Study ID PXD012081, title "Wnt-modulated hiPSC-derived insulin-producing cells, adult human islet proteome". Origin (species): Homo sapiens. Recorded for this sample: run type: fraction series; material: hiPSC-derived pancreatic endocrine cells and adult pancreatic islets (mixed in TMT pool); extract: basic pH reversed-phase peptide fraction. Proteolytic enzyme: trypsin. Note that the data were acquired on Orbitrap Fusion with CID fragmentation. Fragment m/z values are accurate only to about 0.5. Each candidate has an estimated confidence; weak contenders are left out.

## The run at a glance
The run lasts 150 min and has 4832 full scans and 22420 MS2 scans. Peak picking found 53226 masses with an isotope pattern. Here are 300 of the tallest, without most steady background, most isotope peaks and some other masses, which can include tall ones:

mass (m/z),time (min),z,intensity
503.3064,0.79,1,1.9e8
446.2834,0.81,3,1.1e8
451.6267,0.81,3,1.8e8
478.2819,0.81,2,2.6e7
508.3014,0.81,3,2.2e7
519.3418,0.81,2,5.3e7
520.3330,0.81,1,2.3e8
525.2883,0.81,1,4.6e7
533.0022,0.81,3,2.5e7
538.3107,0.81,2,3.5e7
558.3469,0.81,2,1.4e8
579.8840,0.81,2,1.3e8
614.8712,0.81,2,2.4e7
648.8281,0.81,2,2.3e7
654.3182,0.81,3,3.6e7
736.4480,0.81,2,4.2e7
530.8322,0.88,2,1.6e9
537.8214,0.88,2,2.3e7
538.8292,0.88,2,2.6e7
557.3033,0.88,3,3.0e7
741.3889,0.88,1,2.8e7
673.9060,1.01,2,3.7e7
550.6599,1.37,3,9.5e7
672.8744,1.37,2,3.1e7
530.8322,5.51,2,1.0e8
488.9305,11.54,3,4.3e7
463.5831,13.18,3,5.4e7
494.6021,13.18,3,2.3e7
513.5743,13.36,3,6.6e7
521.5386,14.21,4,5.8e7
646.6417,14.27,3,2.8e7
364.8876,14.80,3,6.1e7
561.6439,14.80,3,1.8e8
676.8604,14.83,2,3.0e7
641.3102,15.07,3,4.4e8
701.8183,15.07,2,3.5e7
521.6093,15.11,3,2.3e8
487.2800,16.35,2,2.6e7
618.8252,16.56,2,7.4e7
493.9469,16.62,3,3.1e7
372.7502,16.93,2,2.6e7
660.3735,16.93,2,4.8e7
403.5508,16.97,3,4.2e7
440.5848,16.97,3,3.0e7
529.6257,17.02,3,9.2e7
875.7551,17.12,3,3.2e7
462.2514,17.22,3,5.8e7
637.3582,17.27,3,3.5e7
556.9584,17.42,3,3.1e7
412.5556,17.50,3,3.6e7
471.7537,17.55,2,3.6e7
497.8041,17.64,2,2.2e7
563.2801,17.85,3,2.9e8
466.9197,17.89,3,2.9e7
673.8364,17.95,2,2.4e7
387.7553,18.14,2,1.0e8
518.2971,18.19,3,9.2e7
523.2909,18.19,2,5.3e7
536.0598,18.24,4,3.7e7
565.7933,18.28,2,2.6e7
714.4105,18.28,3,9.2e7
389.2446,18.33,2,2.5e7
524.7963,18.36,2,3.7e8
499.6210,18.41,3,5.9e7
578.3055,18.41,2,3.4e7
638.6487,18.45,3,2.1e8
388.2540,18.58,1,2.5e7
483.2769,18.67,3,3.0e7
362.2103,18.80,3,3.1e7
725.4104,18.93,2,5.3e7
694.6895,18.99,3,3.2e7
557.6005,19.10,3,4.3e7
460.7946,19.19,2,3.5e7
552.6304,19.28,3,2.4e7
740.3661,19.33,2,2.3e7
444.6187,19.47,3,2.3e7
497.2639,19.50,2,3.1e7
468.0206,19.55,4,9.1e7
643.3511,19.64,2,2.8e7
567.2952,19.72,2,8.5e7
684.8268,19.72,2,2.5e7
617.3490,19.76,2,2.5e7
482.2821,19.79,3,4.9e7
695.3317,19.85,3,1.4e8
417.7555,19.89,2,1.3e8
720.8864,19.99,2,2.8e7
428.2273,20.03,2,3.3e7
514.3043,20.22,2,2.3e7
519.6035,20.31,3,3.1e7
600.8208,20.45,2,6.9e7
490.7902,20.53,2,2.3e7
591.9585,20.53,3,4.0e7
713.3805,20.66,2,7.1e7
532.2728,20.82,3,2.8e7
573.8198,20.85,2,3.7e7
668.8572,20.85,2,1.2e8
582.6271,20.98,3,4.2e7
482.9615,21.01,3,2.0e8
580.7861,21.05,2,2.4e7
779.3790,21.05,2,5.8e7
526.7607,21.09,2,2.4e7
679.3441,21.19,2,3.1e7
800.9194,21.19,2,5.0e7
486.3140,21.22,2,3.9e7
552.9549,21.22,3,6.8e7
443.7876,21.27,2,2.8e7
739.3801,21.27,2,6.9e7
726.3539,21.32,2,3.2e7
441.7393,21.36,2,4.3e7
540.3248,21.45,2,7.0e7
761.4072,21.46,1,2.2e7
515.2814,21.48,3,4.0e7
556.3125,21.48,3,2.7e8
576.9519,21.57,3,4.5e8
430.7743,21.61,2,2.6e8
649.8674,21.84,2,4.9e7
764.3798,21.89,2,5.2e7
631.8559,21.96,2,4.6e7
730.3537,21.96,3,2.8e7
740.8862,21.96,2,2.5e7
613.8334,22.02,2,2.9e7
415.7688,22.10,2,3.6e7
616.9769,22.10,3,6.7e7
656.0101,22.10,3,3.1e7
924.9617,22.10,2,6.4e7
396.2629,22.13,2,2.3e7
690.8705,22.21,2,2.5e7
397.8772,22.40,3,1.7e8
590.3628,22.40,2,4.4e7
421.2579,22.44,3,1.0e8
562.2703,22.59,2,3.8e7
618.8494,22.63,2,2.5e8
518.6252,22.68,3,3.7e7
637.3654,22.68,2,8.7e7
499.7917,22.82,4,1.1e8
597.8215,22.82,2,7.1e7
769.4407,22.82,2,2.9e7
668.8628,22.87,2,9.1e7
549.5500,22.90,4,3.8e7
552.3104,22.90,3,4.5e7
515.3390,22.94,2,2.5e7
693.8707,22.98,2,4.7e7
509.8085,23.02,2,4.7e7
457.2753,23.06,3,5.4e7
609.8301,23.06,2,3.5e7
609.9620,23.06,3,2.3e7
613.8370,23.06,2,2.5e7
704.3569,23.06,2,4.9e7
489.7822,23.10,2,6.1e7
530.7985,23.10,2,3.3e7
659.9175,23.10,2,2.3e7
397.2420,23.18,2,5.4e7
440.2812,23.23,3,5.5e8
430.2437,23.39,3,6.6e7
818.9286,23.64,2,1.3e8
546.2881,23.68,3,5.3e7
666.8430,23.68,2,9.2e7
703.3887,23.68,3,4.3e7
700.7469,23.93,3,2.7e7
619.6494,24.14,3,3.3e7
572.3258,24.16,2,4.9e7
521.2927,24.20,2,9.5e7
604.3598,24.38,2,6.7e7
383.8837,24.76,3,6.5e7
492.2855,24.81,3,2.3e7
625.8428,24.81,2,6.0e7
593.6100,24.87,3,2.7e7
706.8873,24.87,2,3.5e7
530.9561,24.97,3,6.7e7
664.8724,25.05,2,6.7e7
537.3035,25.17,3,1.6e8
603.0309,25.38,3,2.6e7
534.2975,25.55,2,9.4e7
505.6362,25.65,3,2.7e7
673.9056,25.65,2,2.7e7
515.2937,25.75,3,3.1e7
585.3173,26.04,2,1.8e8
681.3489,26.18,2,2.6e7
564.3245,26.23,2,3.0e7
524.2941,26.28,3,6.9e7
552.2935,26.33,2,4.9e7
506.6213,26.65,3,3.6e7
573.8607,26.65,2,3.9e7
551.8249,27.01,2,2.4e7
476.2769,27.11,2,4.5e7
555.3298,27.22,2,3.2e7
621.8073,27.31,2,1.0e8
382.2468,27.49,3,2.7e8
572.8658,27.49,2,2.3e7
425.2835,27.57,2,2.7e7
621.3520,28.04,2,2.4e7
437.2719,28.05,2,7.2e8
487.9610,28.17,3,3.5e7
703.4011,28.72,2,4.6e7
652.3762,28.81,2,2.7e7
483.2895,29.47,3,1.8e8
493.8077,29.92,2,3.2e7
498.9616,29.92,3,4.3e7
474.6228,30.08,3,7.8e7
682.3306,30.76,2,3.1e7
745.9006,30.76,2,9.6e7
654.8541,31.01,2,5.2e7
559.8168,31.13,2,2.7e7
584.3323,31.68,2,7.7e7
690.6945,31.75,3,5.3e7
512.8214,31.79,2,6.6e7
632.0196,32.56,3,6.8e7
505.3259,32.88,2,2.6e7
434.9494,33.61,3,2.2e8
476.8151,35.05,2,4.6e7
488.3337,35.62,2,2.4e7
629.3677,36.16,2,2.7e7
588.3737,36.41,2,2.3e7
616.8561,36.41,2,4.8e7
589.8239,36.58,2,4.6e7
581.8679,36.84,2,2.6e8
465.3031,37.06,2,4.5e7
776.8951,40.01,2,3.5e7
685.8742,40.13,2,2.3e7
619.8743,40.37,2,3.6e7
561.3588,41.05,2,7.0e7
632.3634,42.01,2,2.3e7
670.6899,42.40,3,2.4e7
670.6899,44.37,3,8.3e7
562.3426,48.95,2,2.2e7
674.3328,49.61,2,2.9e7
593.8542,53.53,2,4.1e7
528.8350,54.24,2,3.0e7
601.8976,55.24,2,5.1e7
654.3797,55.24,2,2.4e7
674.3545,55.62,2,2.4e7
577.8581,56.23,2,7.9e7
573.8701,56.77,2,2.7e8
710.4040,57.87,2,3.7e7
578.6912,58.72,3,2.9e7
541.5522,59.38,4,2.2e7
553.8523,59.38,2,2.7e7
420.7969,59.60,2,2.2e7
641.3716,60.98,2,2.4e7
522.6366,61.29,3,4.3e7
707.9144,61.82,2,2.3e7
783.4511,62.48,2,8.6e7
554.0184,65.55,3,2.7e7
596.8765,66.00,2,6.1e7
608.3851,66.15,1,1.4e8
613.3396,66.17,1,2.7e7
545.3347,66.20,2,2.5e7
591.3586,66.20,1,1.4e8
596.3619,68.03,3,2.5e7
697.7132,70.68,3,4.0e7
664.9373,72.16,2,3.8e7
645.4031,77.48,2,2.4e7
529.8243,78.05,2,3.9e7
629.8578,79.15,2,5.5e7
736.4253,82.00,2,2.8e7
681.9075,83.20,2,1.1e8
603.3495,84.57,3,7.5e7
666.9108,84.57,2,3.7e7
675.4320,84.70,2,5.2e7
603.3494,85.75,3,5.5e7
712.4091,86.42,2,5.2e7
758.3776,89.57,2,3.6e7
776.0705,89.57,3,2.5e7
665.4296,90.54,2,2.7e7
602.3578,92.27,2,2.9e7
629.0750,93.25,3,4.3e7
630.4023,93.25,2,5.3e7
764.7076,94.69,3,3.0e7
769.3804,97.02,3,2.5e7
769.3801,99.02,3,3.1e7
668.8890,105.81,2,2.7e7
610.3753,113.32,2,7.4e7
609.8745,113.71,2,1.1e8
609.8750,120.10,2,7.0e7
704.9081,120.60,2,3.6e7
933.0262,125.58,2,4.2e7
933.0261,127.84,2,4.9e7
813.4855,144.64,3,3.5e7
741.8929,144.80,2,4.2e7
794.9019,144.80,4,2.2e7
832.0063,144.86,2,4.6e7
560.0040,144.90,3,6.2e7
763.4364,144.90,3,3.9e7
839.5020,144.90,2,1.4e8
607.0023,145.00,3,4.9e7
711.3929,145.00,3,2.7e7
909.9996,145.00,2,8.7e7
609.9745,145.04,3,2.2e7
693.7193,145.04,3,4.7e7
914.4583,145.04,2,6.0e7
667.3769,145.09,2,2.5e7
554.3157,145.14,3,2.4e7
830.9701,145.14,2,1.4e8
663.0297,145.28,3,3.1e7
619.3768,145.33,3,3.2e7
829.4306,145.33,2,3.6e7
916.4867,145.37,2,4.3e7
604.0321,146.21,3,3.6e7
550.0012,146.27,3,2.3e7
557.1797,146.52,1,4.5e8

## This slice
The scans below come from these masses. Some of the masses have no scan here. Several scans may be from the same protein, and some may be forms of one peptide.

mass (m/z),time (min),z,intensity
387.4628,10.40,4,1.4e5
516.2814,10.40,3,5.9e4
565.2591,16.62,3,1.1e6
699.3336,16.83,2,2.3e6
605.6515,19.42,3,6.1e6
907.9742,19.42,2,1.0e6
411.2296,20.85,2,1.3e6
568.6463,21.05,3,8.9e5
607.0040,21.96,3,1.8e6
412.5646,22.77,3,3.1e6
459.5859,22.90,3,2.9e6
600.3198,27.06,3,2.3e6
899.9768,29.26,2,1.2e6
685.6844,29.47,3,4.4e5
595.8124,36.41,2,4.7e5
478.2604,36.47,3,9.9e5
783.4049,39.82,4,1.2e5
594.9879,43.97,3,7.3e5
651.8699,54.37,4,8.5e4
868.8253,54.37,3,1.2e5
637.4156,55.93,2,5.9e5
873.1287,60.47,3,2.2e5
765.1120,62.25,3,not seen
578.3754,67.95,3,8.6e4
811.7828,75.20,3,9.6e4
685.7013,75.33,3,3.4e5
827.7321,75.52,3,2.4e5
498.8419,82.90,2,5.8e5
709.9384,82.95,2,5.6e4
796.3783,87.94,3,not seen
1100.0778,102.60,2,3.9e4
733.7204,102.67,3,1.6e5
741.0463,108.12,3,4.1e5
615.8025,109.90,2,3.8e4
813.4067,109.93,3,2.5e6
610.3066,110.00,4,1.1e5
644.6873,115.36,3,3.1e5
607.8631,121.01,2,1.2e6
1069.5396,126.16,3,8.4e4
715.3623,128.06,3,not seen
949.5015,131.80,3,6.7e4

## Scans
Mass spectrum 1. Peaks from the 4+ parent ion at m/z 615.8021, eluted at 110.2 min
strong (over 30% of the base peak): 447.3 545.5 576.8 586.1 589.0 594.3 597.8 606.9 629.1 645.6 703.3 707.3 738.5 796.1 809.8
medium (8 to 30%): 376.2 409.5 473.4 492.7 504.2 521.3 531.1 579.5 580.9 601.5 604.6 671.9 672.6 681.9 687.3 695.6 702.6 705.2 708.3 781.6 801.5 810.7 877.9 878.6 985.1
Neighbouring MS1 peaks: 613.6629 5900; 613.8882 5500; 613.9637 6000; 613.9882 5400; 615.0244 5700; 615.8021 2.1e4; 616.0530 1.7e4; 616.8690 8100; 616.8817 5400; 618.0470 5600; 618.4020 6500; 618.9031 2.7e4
Peak labels: no ion series assigned
Peptide matches: unassigned

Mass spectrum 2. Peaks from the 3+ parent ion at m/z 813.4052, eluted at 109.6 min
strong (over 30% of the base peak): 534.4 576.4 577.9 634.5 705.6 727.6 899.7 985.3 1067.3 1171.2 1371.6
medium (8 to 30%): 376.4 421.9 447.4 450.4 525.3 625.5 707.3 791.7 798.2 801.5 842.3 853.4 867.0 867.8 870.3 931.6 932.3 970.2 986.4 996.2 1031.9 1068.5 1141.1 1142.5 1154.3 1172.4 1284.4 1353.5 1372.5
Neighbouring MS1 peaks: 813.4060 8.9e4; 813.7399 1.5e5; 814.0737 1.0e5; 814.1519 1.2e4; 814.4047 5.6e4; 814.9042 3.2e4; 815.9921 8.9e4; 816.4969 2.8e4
Peak labels:
376.4  y1
421.9  y5++
447.4  y2
450.4  y6++
534.4  y8++
576.4  y3
577.9  y9++
625.5  y10-H2O++
634.5  y10++
705.6  y4
707.3  b4
727.6  y12++
842.3  y5
870.3  b5
899.7  y6
932.3  b15++
970.2  y7
985.3  b6
986.4  b6 isotope
1031.9  b17++ or y17++
1067.3  y8
1171.2  b8
1172.4  b8 isotope
1284.4  b9
1353.5  b10-H2O
1371.6  b10
1372.5  b10 isotope
Peptide matches:
1. [TMT6plex]-FSGWYDADLSPAGHEEAK[TMT6plex] (0.99)
Source protein: Phosphoglycerate mutase 1 (PGAM1, P18669)

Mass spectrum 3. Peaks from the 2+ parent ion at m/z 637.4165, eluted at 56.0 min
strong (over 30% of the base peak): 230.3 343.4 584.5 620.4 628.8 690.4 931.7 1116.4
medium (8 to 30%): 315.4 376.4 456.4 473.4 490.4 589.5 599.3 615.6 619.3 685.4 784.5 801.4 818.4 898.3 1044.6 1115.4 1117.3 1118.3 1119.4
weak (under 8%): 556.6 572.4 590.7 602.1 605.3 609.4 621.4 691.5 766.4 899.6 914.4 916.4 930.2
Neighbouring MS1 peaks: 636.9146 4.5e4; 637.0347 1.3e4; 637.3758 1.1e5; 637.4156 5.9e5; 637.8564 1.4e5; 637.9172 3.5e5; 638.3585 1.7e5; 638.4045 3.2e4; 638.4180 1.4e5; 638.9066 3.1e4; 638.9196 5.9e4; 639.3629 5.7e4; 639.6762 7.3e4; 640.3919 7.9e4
Peak labels:
315.4  a1
343.4  b1
376.4  y1
456.4  b2
473.4  y2-NH3
490.4  y2
556.6  a3
572.4  y3-NH3
584.5  b3
589.5  y3
590.7  y3 isotope
628.8  p-H2O++
685.4  b4
690.4  y4
691.5  y4 isotope
766.4  b5-H2O
784.5  b5
818.4  y5
931.7  y6
Peptide matches:
1. [TMT6plex]-ILQTVNK[TMT6plex] (0.99)
Source protein: Integrator complex subunit 2 (INTS2, Q9H0H0)

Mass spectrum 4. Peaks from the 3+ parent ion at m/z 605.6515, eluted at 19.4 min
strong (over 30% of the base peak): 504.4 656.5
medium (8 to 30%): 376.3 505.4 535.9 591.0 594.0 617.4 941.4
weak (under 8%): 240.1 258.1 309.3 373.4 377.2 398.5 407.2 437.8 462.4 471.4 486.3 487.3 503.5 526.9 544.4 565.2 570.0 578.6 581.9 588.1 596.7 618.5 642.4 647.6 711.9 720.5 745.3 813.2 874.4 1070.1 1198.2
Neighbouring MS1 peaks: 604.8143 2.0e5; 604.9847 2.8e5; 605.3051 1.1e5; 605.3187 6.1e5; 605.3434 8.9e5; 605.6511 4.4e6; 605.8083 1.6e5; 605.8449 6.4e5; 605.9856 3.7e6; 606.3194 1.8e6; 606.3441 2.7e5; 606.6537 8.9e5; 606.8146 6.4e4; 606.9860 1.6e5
Peak labels:
309.3  y3++
373.4  y4++
376.3  y1
377.2  y1 isotope
407.2  b5++
437.8  y5++
462.4  b6-H2O++
471.4  b6++
486.3  y2-H2O
504.4  y2
505.4  y2 isotope
535.9  b7++
565.2  b3
591.0  b8-H2O++
617.4  y3
618.5  y3 isotope
656.5  b9++
720.5  b10++
745.3  y4
813.2  b5
874.4  y5
941.4  b6
Peptide matches:
1. [TMT6plex]-STM[Oxidation]M[Oxidation]TQEQIQK[TMT6plex] (0.99)
Source protein: Unconventional myosin-VI (MYO6, Q9UM54)

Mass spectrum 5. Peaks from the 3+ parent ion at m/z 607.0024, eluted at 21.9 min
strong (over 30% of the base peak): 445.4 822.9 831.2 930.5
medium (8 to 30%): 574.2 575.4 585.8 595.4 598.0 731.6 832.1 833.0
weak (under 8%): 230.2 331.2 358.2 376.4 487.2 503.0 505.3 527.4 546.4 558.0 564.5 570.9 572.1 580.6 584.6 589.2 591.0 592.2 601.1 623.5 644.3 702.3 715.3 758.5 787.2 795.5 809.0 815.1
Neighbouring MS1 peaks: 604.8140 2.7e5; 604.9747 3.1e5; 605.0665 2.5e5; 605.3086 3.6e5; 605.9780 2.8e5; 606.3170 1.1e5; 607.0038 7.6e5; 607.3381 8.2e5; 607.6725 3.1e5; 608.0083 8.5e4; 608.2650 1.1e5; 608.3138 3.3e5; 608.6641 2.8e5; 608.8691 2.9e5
Peak labels:
331.2  y3++
358.2  b1
445.4  y5++
503.0  y6++
546.4  a3
574.2  b3
623.5  y8++
702.3  b4
731.6  y10++
758.5  b9++
822.9  b10++
930.5  b6
Peptide matches:
1. [TMT6plex]-QSEQLDVEK[TMT6plex]ER (0.99)
Source protein: GRIP and coiled-coil domain-containing protein 2 (GCC2, Q8IWJ2)

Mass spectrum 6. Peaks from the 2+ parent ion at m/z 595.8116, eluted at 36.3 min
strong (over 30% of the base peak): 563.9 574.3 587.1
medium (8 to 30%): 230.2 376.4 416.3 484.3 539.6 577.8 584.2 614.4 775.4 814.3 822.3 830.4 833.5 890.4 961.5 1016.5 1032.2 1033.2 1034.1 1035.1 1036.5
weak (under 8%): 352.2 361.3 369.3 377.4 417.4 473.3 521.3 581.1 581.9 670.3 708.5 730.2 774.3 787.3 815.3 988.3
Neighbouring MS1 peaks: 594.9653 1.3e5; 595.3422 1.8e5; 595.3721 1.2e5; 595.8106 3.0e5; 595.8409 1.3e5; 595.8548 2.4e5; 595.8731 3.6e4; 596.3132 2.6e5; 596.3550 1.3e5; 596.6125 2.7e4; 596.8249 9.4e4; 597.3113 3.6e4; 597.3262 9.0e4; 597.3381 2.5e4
Peak labels:
352.2  y3-NH3
369.3  y3
587.1  p-H2O++
614.4  y5
708.5  b4
814.3  y7
822.3  b5
1016.5  b7
Peptide matches:
1. [TMT6plex]-FAEMNPPR (0.95)
Source protein: Mediator of RNA polymerase II transcription subunit 14 (MED14, O60244)

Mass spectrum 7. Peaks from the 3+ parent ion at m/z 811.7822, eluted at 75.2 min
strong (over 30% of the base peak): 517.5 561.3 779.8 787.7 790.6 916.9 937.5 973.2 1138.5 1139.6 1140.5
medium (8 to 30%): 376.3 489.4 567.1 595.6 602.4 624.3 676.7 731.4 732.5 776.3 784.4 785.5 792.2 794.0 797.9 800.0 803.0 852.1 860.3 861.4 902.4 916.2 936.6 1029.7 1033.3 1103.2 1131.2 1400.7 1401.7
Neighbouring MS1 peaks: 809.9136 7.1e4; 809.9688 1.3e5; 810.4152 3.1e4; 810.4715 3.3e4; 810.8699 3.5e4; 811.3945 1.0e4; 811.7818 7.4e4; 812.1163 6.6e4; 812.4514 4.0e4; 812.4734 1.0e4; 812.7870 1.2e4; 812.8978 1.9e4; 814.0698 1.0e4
Peak labels:
376.3  y1
489.4  y2
517.5  b5++
561.3  b3
567.1  b6++
595.6  b7++
602.4  y3
731.4  y4
732.5  y4 isotope
787.7  b11++
852.1  b12++
916.9  b13++
937.5  y13++
973.2  b14++
1029.7  b15++
1400.7  y11
1401.7  y11 isotope
Peptide matches:
1. [TMT6plex]-SEDK[TMT6plex]DVGGPTEEELLK[TMT6plex] (0.99)
Source protein: BTB/POZ domain-containing protein KCTD3 (KCTD3, Q9Y597)

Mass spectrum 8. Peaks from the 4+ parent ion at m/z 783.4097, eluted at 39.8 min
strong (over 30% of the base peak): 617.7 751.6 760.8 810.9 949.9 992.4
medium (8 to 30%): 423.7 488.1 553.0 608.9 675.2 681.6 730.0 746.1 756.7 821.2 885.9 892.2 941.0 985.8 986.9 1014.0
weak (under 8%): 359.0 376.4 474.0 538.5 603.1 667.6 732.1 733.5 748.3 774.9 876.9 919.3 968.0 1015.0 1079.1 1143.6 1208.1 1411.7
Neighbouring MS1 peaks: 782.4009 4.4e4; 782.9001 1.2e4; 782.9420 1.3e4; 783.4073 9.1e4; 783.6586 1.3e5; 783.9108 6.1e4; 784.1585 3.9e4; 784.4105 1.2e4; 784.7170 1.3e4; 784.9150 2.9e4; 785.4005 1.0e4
Peak labels:
359.0  b2++
376.4  y1
423.7  y3++ or b3++
488.1  b4++
617.7  y7++
675.2  y8++
681.6  b7++
733.5  y2
746.1  b8++
756.7  y9++
821.2  y10++
885.9  y11++
892.2  b10++
919.3  b17+++
949.9  y12++ or b11++
1014.0  b12++
1079.1  y14++
1208.1  y16++
Peptide matches:
1. [TMT6plex]-K[TMT6plex]EEEEEEEEYDEGSNLK[TMT6plex]K[TMT6plex] (0.99)
Source protein: Malectin (MLEC, Q14165)

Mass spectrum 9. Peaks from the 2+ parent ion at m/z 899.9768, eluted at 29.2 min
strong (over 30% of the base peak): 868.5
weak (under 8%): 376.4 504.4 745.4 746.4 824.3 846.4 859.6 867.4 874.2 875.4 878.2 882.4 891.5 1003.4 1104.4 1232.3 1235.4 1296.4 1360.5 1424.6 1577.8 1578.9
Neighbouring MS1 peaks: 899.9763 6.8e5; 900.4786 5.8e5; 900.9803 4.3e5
Peak labels:
376.4  y1
504.4  y2
Peptide matches:
1. [TMT6plex]-STMM[Oxidation]TQEQIQK[TMT6plex] (0.50)
2. [TMT6plex]-STM[Oxidation]MTQEQIQK[TMT6plex] (0.40)
The doubt is over which residue is modified.
Source protein: Unconventional myosin-VI (MYO6, Q9UM54)

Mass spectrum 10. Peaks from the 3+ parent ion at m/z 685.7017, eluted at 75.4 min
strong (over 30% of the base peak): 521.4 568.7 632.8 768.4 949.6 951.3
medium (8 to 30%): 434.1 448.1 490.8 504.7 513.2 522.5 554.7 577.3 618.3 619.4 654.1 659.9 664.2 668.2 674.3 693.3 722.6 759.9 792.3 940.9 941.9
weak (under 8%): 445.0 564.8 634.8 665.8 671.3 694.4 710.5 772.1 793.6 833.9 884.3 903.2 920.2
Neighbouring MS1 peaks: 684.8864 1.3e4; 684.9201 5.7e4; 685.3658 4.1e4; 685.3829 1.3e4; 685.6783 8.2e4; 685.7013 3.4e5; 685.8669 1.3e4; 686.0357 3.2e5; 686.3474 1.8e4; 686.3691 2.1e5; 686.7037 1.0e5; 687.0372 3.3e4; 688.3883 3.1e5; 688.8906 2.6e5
Peak labels:
448.1  b3++
521.4  y4
522.5  y4 isotope
568.7  b5++
618.3  y5-H2O
632.8  b6++
693.3  y6
694.4  y6 isotope
710.5  b8++
768.4  b9++
792.3  y7
940.9  b12++
Peptide matches:
1. [TMT6plex]-K[TMT6plex]FC[Carbamidomethyl]IQQVGDMTNR (0.99)
Source protein: Receptor-type tyrosine-protein phosphatase alpha (PTPRA, P18433)

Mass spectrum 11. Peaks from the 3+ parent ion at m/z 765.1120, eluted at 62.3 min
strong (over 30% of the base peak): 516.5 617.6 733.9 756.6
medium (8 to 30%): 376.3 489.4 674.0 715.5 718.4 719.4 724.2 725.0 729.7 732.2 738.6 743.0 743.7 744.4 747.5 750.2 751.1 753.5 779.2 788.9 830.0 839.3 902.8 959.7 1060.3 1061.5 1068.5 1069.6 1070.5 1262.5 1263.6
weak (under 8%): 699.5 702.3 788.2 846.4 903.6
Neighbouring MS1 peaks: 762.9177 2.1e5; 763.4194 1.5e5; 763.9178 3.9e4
Peak labels:
376.3  y1
489.4  y2
516.5  b5++
617.6  b7++ or y3
674.0  b8++
715.5  b9-H2O++
718.4  y4
719.4  y4 isotope
724.2  b9++
788.9  b10++
830.0  b11-H2O++
839.3  b11++
846.4  y5
902.8  b12++
959.7  b13++
Peptide matches:
1. [TMT6plex]-VEK[TMT6plex]TDSDLTQTQLK[TMT6plex] (0.99)
Source protein: Protein angel homolog 2 (ANGEL2, Q5VTE6)

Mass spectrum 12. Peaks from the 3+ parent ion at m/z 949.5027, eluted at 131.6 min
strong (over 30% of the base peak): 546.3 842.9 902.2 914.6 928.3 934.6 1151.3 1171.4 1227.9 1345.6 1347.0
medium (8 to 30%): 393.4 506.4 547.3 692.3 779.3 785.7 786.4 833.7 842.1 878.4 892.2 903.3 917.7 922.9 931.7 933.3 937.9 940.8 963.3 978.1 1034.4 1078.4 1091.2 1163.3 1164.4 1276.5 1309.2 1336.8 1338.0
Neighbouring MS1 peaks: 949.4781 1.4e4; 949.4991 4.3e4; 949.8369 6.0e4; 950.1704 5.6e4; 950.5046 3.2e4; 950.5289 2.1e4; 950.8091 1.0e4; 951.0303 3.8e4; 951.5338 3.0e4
Peak labels:
506.4  b2
546.3  y6
547.3  y6 isotope
692.3  b4
779.3  b5
785.7  y16++
842.9  y17++
892.2  b6
902.2  y10
903.3  y10 isotope
963.3  b7
978.1  y20++
1034.4  b8 or y21++
1078.4  y22++
1151.3  b20++
1163.3  b9
1164.4  b9 isotope
1171.4  y24++
1227.9  y25++
1276.5  b10
1336.8  b25++
Peptide matches:
1. [TMT6plex]-YIGESLAAELPVSTQRPGSDTVGGGR (0.90)
Source protein: Germinal-center associated nuclear protein (MCM3AP, O60318)

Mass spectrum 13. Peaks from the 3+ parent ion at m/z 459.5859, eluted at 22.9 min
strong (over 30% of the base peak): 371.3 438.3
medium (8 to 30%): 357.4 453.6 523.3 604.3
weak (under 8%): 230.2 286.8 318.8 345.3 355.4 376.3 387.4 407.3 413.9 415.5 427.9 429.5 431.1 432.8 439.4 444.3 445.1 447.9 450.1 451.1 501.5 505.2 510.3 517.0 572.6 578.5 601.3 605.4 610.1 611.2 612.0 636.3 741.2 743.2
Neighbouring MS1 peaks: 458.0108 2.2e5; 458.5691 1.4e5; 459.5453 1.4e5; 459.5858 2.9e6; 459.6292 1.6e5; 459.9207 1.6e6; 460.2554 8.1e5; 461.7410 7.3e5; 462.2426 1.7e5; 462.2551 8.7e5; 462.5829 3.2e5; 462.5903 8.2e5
Peak labels:
345.3  b1
371.3  b4++
376.3  y1
387.4  y4++
453.6  p-H2O+++
501.5  b6++
517.0  y6++
523.3  y2
604.3  b3
605.4  b3 isotope
636.3  y3
741.2  b4
Peptide matches:
1. [TMT6plex]-DC[Carbamidomethyl]VHIM[Oxidation]K[TMT6plex] (0.99)
Source protein: Mediator of RNA polymerase II transcription subunit 14 (MED14, O60244)

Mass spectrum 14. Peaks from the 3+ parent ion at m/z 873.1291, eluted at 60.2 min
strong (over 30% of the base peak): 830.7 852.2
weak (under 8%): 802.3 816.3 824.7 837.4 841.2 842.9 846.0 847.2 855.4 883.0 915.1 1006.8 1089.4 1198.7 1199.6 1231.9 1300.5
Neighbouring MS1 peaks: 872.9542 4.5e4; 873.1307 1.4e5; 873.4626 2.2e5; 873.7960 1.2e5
Peak labels:
915.1  b14++
Peptide matches:
1. [TMT6plex]-M[Oxidation]ASAPASYGSTTTK[TMT6plex]PM[Oxidation]GLLSR (0.60)
2. another sequence or form (0.40)
Source protein: Sec1 family domain-containing protein 1 (SCFD1, Q8WVM8), if the peptide is right

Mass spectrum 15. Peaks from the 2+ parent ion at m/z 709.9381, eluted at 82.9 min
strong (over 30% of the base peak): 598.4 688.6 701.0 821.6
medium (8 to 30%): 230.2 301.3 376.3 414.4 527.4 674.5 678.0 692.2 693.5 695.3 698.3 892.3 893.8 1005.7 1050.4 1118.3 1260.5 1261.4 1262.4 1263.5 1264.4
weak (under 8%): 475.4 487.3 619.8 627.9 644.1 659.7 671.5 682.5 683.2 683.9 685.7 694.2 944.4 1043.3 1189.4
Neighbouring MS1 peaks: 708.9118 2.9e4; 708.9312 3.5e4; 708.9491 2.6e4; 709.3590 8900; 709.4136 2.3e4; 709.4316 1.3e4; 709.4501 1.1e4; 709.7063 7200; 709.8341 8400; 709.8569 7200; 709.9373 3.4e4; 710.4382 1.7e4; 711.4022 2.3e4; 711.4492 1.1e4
Peak labels:
301.3  b1
414.4  b2
527.4  b3
598.4  b4
695.3  b5
701.0  p-H2O++
821.6  y8
892.3  y9
1005.7  y10
Peptide matches:
1. [TMT6plex]-ALLAPGLNAPPR (0.99)
Source protein: Leukocyte receptor cluster member 9 (LENG9, Q96B70)

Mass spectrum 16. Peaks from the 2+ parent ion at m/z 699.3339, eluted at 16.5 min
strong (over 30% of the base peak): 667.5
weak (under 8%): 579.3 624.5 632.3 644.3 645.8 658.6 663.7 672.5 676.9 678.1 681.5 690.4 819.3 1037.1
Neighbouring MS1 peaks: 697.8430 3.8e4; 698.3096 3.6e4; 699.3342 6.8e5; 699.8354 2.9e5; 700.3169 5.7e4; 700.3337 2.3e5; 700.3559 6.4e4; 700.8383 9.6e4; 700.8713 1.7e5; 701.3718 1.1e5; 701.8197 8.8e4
Peak labels: no ion series assigned
Peptide matches:
1. [TMT6plex]-MTVEEQM[Oxidation]ER (0.90)
Source protein: Pleckstrin homology domain-containing family A member 5 (PLEKHA5, Q9HAU0)

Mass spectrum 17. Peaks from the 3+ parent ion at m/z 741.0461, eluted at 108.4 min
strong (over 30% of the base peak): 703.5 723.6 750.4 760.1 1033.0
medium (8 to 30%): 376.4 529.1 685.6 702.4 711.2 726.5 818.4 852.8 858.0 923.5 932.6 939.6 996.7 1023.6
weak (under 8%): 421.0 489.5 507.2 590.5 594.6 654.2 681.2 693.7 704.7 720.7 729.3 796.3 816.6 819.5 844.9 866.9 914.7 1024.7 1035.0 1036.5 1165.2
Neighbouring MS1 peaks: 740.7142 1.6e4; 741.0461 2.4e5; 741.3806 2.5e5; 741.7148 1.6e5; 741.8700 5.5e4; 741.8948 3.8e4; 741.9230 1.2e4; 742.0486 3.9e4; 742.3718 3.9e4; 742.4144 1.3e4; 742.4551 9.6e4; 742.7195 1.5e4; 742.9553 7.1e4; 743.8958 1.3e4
Peak labels:
376.4  y1
489.5  y2
507.2  b2
529.1  y7++
590.5  y3
685.6  y10++ or y4-H2O
702.4  b10++
703.5  y4
723.6  b4
750.4  y11++
760.1  b11++
816.6  b12++
818.4  y5
819.5  y5 isotope
858.0  y13++ or b13-H2O++
866.9  b13++
914.7  b14-H2O++
923.5  b6 or b14++
939.6  y14++
1036.5  b7
Peptide matches:
1. [TMT6plex]-NYTDEAIETDDLTIK[TMT6plex] + a sodium ion in place of a proton (+21.982 Da) (site open) (0.90)
Source protein: Proteasome subunit alpha type-7 (PSMA7, O14818)

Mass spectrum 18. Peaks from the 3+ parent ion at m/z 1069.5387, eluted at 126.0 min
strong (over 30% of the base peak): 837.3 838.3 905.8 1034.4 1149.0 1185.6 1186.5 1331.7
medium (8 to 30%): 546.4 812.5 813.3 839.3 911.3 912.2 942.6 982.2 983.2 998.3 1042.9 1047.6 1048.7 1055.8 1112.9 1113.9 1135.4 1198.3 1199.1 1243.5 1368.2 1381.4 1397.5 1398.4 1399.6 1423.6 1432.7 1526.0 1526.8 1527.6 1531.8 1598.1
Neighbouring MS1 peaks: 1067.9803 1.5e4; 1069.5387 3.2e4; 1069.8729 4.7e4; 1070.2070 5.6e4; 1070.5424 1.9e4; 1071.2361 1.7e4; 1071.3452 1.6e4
Peak labels:
546.4  y3
837.3  b5
838.3  b5 isotope
905.8  y12++
911.3  y6
912.2  y6 isotope
942.6  b12++
1047.6  b14-H2O++
1112.9  b15++
1135.4  y16++
1149.0  b16++
1185.6  y17++
1243.5  y18++
1397.5  b10
Peptide matches:
1. [TMT6plex]-DEFTN[Deamidated]TC[Carbamidomethyl]PSDK[TMT6plex]EVEIAYSDVAK[TMT6plex] (0.75)
2. another sequence or form (0.25)
Source protein: Chloride intracellular channel protein 4 (CLIC4, Q9Y696), if the peptide is right

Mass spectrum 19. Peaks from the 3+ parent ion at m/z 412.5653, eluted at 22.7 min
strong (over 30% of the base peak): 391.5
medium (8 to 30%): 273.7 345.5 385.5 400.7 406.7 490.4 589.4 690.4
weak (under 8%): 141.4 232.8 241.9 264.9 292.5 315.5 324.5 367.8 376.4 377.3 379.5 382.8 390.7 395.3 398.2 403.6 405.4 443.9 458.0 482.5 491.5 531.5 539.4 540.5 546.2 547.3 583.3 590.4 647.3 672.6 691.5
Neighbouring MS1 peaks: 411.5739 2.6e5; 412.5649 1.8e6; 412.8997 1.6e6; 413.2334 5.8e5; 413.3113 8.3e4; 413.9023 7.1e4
Peak labels:
273.7  y4++
345.5  b4++
377.3  b1
405.4  b5-H2O++
406.7  p-H2O+++
458.0  b6++
490.4  b2
491.5  b2 isotope
546.2  y4
547.3  y4 isotope
589.4  b3
590.4  b3 isotope
647.3  y5
690.4  b4
691.5  b4 isotope
Peptide matches:
1. [TMT6plex]-FLVTHSM[Oxidation]R (0.95)
Source protein: Protein disulfide-isomerase A2 (PDIA2, Q13087)

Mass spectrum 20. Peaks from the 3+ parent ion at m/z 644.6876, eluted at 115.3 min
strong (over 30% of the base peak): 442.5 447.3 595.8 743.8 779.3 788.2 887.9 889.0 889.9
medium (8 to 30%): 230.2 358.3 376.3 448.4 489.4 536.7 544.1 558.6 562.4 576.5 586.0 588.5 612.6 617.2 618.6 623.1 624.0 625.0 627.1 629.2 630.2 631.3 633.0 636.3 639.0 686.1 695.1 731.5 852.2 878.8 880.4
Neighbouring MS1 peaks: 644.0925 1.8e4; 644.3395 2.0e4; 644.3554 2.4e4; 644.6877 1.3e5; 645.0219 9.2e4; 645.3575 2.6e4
Peak labels:
358.3  b1
376.3  y1
447.3  y2
448.4  y2 isotope
536.7  b7++
562.4  y3
586.0  b8++
588.5  y8++
624.0  y9++
639.0  p-H2O+++
686.1  b10++
731.5  y11++
743.8  b11++
779.3  b12++
788.2  y12++
Peptide matches:
1. [TMT6plex]-QISQAYEVLSDAK[TMT6plex] with a sodium ion in place of a proton (+21.982 Da); the site is not settled (0.90)
Source protein: DnaJ homolog subfamily A member 1 (DNAJA1, P31689)

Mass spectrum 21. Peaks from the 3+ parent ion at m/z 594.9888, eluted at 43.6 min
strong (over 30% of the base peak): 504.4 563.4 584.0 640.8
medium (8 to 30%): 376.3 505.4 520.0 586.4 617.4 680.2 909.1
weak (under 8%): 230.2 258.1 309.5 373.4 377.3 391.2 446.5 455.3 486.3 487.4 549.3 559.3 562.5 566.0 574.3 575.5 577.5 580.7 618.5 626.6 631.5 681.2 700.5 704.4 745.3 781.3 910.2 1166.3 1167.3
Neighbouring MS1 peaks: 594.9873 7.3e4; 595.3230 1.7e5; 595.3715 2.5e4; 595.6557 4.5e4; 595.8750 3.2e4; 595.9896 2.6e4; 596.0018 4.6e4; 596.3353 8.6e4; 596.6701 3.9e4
Relative to scan 4, the neutral mass is about 31.99 Da lighter. Recurring here: that scan's y1, y2, y3, y4 and y4++. Moved by the same mass, divided by the ion's charge: scan 4's b5 to 781.3, b5++ to 391.2, b6 to 909.1, b6++ to 455.3, b7++ to 520.0.
Peak labels:
373.4  y4++
376.3  y1
377.3  y1 isotope
391.2  b5++
455.3  b6++
486.3  y2-H2O
487.4  y2-NH3
504.4  y2
505.4  y2 isotope
520.0  b7++
549.3  b3
584.0  b8++
617.4  y3
618.5  y3 isotope
640.8  b9++
680.2  b4
681.2  b4 isotope
704.4  b10++
745.3  y4
781.3  b5
909.1  b6
910.2  b6 isotope
1166.3  b8
1167.3  b8 isotope
Peptide matches:
1. [TMT6plex]-STMMTQEQIQK[TMT6plex] (0.99)
Source protein: Unconventional myosin-VI (MYO6, Q9UM54)

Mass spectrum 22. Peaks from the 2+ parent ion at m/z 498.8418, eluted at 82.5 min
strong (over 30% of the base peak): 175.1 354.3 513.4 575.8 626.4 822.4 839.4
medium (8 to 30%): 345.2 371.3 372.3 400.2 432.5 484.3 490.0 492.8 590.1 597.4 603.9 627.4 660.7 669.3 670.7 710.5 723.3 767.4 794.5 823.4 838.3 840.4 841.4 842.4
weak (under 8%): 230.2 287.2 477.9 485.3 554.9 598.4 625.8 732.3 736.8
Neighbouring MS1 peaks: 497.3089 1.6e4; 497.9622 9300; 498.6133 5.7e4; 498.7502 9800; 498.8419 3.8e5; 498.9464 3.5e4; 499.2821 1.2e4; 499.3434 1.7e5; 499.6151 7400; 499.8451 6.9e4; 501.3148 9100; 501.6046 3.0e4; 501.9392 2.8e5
Peak labels:
175.1  y1
287.2  b1
371.3  y3
372.3  a2
400.2  b2
484.3  y4
490.0  p-H2O++
513.4  b3
597.4  y5
626.4  b4
627.4  b4 isotope
710.5  y6
723.3  b5
Peptide matches:
1. [TMT6plex]-GLILPVR (0.99)
Source protein: Testis-expressed protein 10 (TEX10, Q9NXF1)

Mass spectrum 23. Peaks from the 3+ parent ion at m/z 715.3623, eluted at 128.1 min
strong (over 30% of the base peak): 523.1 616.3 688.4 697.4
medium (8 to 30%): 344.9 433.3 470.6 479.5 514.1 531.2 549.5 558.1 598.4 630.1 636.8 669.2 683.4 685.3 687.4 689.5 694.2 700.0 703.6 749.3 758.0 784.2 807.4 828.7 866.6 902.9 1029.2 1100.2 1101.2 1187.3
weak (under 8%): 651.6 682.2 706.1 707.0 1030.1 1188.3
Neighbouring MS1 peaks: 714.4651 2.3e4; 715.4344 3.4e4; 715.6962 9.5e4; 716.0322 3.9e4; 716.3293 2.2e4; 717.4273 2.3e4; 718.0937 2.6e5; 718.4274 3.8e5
Peak labels:
344.9  y5++
433.3  y2
523.1  y9++
531.2  b4
558.1  y10++
630.1  b5
636.8  y12++
669.2  b13-H2O++
688.4  y5
689.5  y5 isotope
694.2  y13++
758.0  y14++ or b6
807.4  y15++
1029.2  b9
1100.2  b10
1101.2  b10 isotope
1187.3  b11
1188.3  b11 isotope
Peptide matches:
1. [Acetyl]-MEDLVQDGVASPATPGTGK[TMT6plex] (0.99)
Source protein: GRIP and coiled-coil domain-containing protein 2 (GCC2, Q8IWJ2)

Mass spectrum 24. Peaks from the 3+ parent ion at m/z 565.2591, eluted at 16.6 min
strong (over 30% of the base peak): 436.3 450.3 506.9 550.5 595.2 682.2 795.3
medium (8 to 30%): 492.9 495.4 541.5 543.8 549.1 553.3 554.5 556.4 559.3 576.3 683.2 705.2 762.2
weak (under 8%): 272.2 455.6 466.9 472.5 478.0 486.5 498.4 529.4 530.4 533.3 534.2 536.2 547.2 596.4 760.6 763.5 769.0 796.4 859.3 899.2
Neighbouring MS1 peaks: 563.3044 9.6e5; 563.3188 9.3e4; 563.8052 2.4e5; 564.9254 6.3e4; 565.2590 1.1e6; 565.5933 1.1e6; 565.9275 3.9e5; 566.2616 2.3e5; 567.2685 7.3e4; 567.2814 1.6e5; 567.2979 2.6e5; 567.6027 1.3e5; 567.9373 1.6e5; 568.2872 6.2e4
Peak labels:
450.3  b6++
466.9  y7++
495.4  y8++
506.9  b7++
550.5  b8++
559.3  p-H2O+++
576.3  b3
595.2  y4
596.4  y4 isotope
682.2  y5
683.2  y5 isotope
705.2  b4
762.2  b5
795.3  y6
796.4  y6 isotope
899.2  b6
Peptide matches:
1. [TMT6plex]-C[Carbamidomethyl]GEEGHLSPYC[Carbamidomethyl]R (0.99)
Source protein: Zinc finger CCHC domain-containing protein 3 (ZCCHC3, Q9NUD5)

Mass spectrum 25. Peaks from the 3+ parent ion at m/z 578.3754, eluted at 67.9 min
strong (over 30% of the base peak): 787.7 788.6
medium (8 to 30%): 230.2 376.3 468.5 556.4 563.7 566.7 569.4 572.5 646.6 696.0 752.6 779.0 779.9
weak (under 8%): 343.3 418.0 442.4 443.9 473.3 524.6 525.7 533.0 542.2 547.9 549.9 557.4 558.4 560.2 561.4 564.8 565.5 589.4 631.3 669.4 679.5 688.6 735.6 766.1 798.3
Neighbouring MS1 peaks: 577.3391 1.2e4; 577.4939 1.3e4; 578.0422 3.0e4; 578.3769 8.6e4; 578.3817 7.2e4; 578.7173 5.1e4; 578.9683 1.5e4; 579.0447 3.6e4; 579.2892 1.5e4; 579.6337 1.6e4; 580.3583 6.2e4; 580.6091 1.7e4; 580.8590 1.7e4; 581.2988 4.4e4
Peak labels:
343.3  b1
376.3  y1
418.0  y3++
442.4  b2
468.5  y4++
533.0  y5++
556.4  b3
572.5  p-H2O+++
589.4  y6++
646.6  y7++
669.4  b4
679.5  b8++
696.0  y8++
Peptide matches:
1. [TMT6plex]-LVNLETTK[TMT6plex]K[TMT6plex] (0.99)
Source protein: Protein disulfide-isomerase A2 (PDIA2, Q13087)

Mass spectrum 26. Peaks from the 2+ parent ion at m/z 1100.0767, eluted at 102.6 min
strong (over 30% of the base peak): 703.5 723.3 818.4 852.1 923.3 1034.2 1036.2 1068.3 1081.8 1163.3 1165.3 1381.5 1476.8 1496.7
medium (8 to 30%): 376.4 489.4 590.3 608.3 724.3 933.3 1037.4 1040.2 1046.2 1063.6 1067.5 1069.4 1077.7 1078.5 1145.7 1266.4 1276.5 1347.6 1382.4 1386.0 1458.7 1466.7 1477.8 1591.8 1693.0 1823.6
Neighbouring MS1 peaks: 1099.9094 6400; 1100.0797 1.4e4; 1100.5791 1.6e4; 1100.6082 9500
Relative to scan 17, this peptide measures about 21.98 Da lighter. Recurring here: that scan's b4, b7, y1, y2, y3, y4 and y5.
Peak labels:
376.4  y1
489.4  y2
590.3  y3
608.3  b3
703.5  y4
723.3  b4
724.3  b4 isotope
818.4  y5
852.1  b5
923.3  b6
933.3  y6
1034.2  y7
1036.2  b7
1037.4  b7 isotope
1163.3  y8
1165.3  b8
1266.4  b9
1276.5  y9
1347.6  y10
1381.5  b10
1382.4  b10 isotope
1458.7  y11-H2O
1476.8  y11
1477.8  y11 isotope
1496.7  b11
1591.8  y12
1693.0  y13
1823.6  b14
Peptide matches:
1. [TMT6plex]-NYTDEAIETDDLTIK[TMT6plex] (0.99)
Source protein: Proteasome subunit alpha type-7 (PSMA7, O14818)

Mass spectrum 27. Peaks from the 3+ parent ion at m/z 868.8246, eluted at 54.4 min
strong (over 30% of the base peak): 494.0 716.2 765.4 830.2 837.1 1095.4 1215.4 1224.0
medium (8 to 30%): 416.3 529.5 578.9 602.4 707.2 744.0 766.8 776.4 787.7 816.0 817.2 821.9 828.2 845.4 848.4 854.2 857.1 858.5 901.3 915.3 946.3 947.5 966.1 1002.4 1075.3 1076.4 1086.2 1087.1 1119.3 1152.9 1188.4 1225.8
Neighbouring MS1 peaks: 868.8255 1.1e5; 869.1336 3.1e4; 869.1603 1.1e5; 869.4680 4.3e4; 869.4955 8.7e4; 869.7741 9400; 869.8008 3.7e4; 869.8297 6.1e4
Peak labels:
416.3  b2 or y2-NH3
578.9  y9-H2O++
602.4  b4
716.2  b10++
765.4  b11++
766.8  y10++
776.4  y5
830.2  b12++
845.4  y12++
858.5  b13++
915.3  b7 or b14++
946.3  y7
947.5  y7 isotope
1002.4  y15++
1075.3  y8
1076.4  y8 isotope
1095.4  y17++
1152.9  y18++
Peptide matches:
1. [TMT6plex]-ADSVANQGTK[TMT6plex]VEGITNQGK[TMT6plex] (0.99)
Source protein: Ribosome-binding protein 1 (RRBP1, Q9P2E9)

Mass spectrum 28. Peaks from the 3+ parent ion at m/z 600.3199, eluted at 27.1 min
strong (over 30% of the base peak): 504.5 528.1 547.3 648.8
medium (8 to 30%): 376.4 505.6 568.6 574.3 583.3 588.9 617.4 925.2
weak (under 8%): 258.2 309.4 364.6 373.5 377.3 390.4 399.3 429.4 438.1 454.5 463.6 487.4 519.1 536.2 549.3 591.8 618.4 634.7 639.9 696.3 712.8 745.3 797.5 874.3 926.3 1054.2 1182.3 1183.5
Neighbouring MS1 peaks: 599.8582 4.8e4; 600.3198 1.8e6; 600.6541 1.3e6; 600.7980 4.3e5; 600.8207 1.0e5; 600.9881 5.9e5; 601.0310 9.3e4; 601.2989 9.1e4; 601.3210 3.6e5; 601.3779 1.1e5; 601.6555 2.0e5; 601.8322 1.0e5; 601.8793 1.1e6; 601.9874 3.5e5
Compared with scan 4, the neutral mass is about 15.99 Da lighter. Shared peaks include that scan's y1, y2, y3, y3++, y4 and y5. Shifted by that mass, divided by the ion's charge: scan 4's b3 to 549.3, b5 to 797.5, b5++ to 399.3, b6 to 925.2, b7++ to 528.1.
Peak labels:
309.4  y3++
376.4  y1
377.3  y1 isotope
399.3  b5++
504.5  y2
505.6  y2 isotope
528.1  b7++
549.3  b3
591.8  b8++
617.4  y3
618.4  y3 isotope
648.8  b9++
696.3  b4
745.3  y4
797.5  b5
874.3  y5
925.2  b6
926.3  b6 isotope
Peptide matches:
1. [TMT6plex]-STMM[Oxidation]TQEQIQK[TMT6plex] (0.70)
2. [TMT6plex]-STM[Oxidation]MTQEQIQK[TMT6plex] (0.25)
The doubt is over which residue is modified.
Source protein: Unconventional myosin-VI (MYO6, Q9UM54)

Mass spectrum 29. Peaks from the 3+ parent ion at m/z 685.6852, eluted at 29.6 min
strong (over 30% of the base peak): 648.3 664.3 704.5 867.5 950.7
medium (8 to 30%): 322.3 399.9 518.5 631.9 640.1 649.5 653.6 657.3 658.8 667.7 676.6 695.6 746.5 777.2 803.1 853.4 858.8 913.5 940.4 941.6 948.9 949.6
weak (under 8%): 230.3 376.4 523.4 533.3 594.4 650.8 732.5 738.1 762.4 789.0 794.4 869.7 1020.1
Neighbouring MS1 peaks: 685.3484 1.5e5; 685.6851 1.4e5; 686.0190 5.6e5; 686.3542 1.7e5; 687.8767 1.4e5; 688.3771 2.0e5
Peak labels:
322.3  y2
376.4  a2
518.5  y6++
533.3  b3
640.1  y8++
648.3  b4
649.5  b4 isotope
704.5  y9++
746.5  b9++
762.4  y10++
777.2  b5
803.1  b10++
858.8  b11-H2O++ or b11-NH3++
867.5  b11++
Peptide matches:
1. [TMT6plex]-SSEDENENK[TMT6plex]IEFR (0.99)
Source protein: BTB/POZ domain-containing protein KCTD3 (KCTD3, Q9Y597)

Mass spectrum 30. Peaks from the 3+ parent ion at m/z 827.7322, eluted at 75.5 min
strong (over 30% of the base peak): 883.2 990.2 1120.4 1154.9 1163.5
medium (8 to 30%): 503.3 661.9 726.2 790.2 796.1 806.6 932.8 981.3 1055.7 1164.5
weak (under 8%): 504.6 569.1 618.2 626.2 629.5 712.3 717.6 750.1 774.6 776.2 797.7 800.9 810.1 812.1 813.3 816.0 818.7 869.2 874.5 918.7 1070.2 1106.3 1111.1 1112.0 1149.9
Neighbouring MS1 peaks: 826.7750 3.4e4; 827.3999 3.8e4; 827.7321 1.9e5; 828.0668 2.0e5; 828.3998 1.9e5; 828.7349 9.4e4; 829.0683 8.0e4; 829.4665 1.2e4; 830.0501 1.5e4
Peak labels:
503.3  y4 or b2
504.6  b4++
569.1  b5++
661.9  b7++
726.2  b8++
790.2  b9++
818.7  b10++
883.2  b11++
932.8  b12++
981.3  b13-H2O++ or y15-H2O++
990.2  y15++ or b13++
1055.7  b14++
1070.2  y16++
1120.4  b15++
1154.9  b16-H2O++
1163.5  b16++
Peptide matches:
1. [TMT6plex]-LC[Carbamidomethyl]FK[TMT6plex]ENAEQGEVDMESH (0.99)
Source protein: CD99 antigen (CD99, P14209)

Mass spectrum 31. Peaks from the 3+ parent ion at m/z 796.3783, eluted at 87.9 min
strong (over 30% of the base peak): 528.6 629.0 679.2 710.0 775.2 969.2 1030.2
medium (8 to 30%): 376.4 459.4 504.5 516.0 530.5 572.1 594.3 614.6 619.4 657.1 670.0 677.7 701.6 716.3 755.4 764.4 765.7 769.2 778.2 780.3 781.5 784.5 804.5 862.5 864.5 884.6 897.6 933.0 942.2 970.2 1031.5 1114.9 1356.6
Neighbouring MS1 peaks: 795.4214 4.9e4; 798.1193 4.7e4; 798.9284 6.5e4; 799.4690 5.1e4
Peak labels:
376.4  y1
459.4  y5++
594.3  y3
710.0  y9++
755.4  b5
780.3  y4
804.5  b12++
897.6  b13++
933.0  b14++
969.2  b7
970.2  b7 isotope
Peptide matches:
1. [TMT6plex]-SGYAFVDC[Carbamidomethyl]PDEHWAM[Oxidation]K[TMT6plex] (0.90)
Source protein: Insulin-like growth factor 2 mRNA-binding protein 1 (IGF2BP1, Q9NZI8)

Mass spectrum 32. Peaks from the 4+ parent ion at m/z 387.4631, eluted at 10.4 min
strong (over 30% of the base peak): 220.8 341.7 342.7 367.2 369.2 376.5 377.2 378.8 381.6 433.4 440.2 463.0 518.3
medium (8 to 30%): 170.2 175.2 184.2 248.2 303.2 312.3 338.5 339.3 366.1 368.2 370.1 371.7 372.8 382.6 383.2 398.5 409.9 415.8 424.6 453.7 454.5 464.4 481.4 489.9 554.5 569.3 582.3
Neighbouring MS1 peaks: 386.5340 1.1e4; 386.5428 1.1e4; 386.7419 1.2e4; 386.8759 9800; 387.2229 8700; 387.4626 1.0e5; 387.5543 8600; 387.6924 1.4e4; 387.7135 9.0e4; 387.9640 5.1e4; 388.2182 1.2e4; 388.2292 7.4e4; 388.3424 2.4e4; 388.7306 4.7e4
Peak labels:
175.2  y1
184.2  b1++
220.8  y3++
248.2  b2++
303.2  y2
312.3  b3++
341.7  y5++
367.2  b1
368.2  b1 isotope
383.2  p-H2O++++
398.5  y6++
433.4  b5++
440.2  y3
463.0  y7++
489.9  b6++
554.5  b7++
569.3  y4
Peptide matches:
1. [TMT6plex]-HQQELLEHQR (0.99)
Source protein: Histone deacetylase 4 (HDAC4, P56524)

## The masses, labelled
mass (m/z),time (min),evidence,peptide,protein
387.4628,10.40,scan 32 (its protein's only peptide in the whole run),[TMT6plex]-HQQELLEHQR,HDAC4 (rests on one peptide)
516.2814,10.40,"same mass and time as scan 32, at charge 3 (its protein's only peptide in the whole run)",[TMT6plex]-HQQELLEHQR,HDAC4 (rests on one peptide)
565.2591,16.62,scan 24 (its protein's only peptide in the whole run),[TMT6plex]-C[Carbamidomethyl]GEEGHLSPYC[Carbamidomethyl]R,ZCCHC3 (rests on one peptide)
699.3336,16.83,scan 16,[TMT6plex]-MTVEEQM[Oxidation]ER,PLEKHA5
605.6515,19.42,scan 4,[TMT6plex]-STM[Oxidation]M[Oxidation]TQEQIQK[TMT6plex],MYO6
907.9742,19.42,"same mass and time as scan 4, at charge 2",[TMT6plex]-STM[Oxidation]M[Oxidation]TQEQIQK[TMT6plex],MYO6
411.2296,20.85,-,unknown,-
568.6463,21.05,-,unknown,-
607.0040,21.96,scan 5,[TMT6plex]-QSEQLDVEK[TMT6plex]ER,GCC2
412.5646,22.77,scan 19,[TMT6plex]-FLVTHSM[Oxidation]R,PDIA2
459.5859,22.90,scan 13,[TMT6plex]-DC[Carbamidomethyl]VHIM[Oxidation]K[TMT6plex],MED14
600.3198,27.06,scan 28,[TMT6plex]-STMM[Oxidation]TQEQIQK[TMT6plex] (site uncertain),MYO6
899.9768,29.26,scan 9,[TMT6plex]-STMM[Oxidation]TQEQIQK[TMT6plex] (site uncertain),MYO6
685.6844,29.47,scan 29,[TMT6plex]-SSEDENENK[TMT6plex]IEFR,KCTD3
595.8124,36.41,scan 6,[TMT6plex]-FAEMNPPR,MED14
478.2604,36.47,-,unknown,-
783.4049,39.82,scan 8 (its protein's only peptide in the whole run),[TMT6plex]-K[TMT6plex]EEEEEEEEYDEGSNLK[TMT6plex]K[TMT6plex],MLEC (rests on one peptide)
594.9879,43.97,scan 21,[TMT6plex]-STMMTQEQIQK[TMT6plex],MYO6
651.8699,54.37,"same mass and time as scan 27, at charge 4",[TMT6plex]-ADSVANQGTK[TMT6plex]VEGITNQGK[TMT6plex],RRBP1
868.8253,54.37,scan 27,[TMT6plex]-ADSVANQGTK[TMT6plex]VEGITNQGK[TMT6plex],RRBP1
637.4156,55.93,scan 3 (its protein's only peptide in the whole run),[TMT6plex]-ILQTVNK[TMT6plex],INTS2 (rests on one peptide)
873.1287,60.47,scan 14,[TMT6plex]-M[Oxidation]ASAPASYGSTTTK[TMT6plex]PM[Oxidation]GLLSR (uncertain),"SCFD1, if the peptide is right"
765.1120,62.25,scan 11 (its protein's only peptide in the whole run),[TMT6plex]-VEK[TMT6plex]TDSDLTQTQLK[TMT6plex],ANGEL2 (rests on one peptide)
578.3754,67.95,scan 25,[TMT6plex]-LVNLETTK[TMT6plex]K[TMT6plex],PDIA2
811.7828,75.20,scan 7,[TMT6plex]-SEDK[TMT6plex]DVGGPTEEELLK[TMT6plex],KCTD3
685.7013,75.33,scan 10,[TMT6plex]-K[TMT6plex]FC[Carbamidomethyl]IQQVGDMTNR,PTPRA
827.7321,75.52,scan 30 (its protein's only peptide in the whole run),[TMT6plex]-LC[Carbamidomethyl]FK[TMT6plex]ENAEQGEVDMESH,CD99 (rests on one peptide)
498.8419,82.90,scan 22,[TMT6plex]-GLILPVR,TEX10
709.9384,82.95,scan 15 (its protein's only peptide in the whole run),[TMT6plex]-ALLAPGLNAPPR,LENG9 (rests on one peptide)
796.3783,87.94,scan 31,[TMT6plex]-SGYAFVDC[Carbamidomethyl]PDEHWAM[Oxidation]K[TMT6plex],IGF2BP1
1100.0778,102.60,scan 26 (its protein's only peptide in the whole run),[TMT6plex]-NYTDEAIETDDLTIK[TMT6plex],PSMA7 (rests on one peptide)
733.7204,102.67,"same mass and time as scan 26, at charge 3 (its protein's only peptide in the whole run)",[TMT6plex]-NYTDEAIETDDLTIK[TMT6plex],PSMA7 (rests on one peptide)
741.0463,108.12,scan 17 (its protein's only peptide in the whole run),[TMT6plex]-NYTDEAIETDDLTIK[TMT6plex] + a sodium ion in place of a proton (+21.982 Da) (site open),PSMA7 (rests on one peptide)
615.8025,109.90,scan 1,unknown,-
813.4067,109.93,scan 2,[TMT6plex]-FSGWYDADLSPAGHEEAK[TMT6plex],PGAM1
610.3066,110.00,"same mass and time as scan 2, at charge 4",[TMT6plex]-FSGWYDADLSPAGHEEAK[TMT6plex],PGAM1
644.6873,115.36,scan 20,[TMT6plex]-QISQAYEVLSDAK[TMT6plex] + a sodium ion in place of a proton (+21.982 Da) (site open),DNAJA1
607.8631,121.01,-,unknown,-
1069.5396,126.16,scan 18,[TMT6plex]-DEFTN[Deamidated]TC[Carbamidomethyl]PSDK[TMT6plex]EVEIAYSDVAK[TMT6plex] (uncertain),"CLIC4, if the peptide is right"
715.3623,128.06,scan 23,[Acetyl]-MEDLVQDGVASPATPGTGK[TMT6plex],GCC2
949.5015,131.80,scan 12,[TMT6plex]-YIGESLAAELPVSTQRPGSDTVGGGR,MCM3AP

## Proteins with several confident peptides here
- Scans 5 and 23: 2 peptides of GRIP and coiled-coil domain-containing protein 2 (GCC2, Q8IWJ2). These scans cover residues 1-19 and 1029-1039 of its 1684 residues.
- Scans 6 and 13: 2 peptides of Mediator of RNA polymerase II transcription subunit 14 (MED14, O60244). These scans cover residues 1315-1321 and 1422-1429 of its 1454 residues.
- Scans 7 and 29: 2 peptides of BTB/POZ domain-containing protein KCTD3 (KCTD3, Q9Y597). These scans cover residues 579-594 and 742-754 of its 815 residues.
- Scans 19 and 25: 2 peptides of Protein disulfide-isomerase A2 (PDIA2, Q13087). These scans cover residues 250-257 and 338-346 of its 525 residues.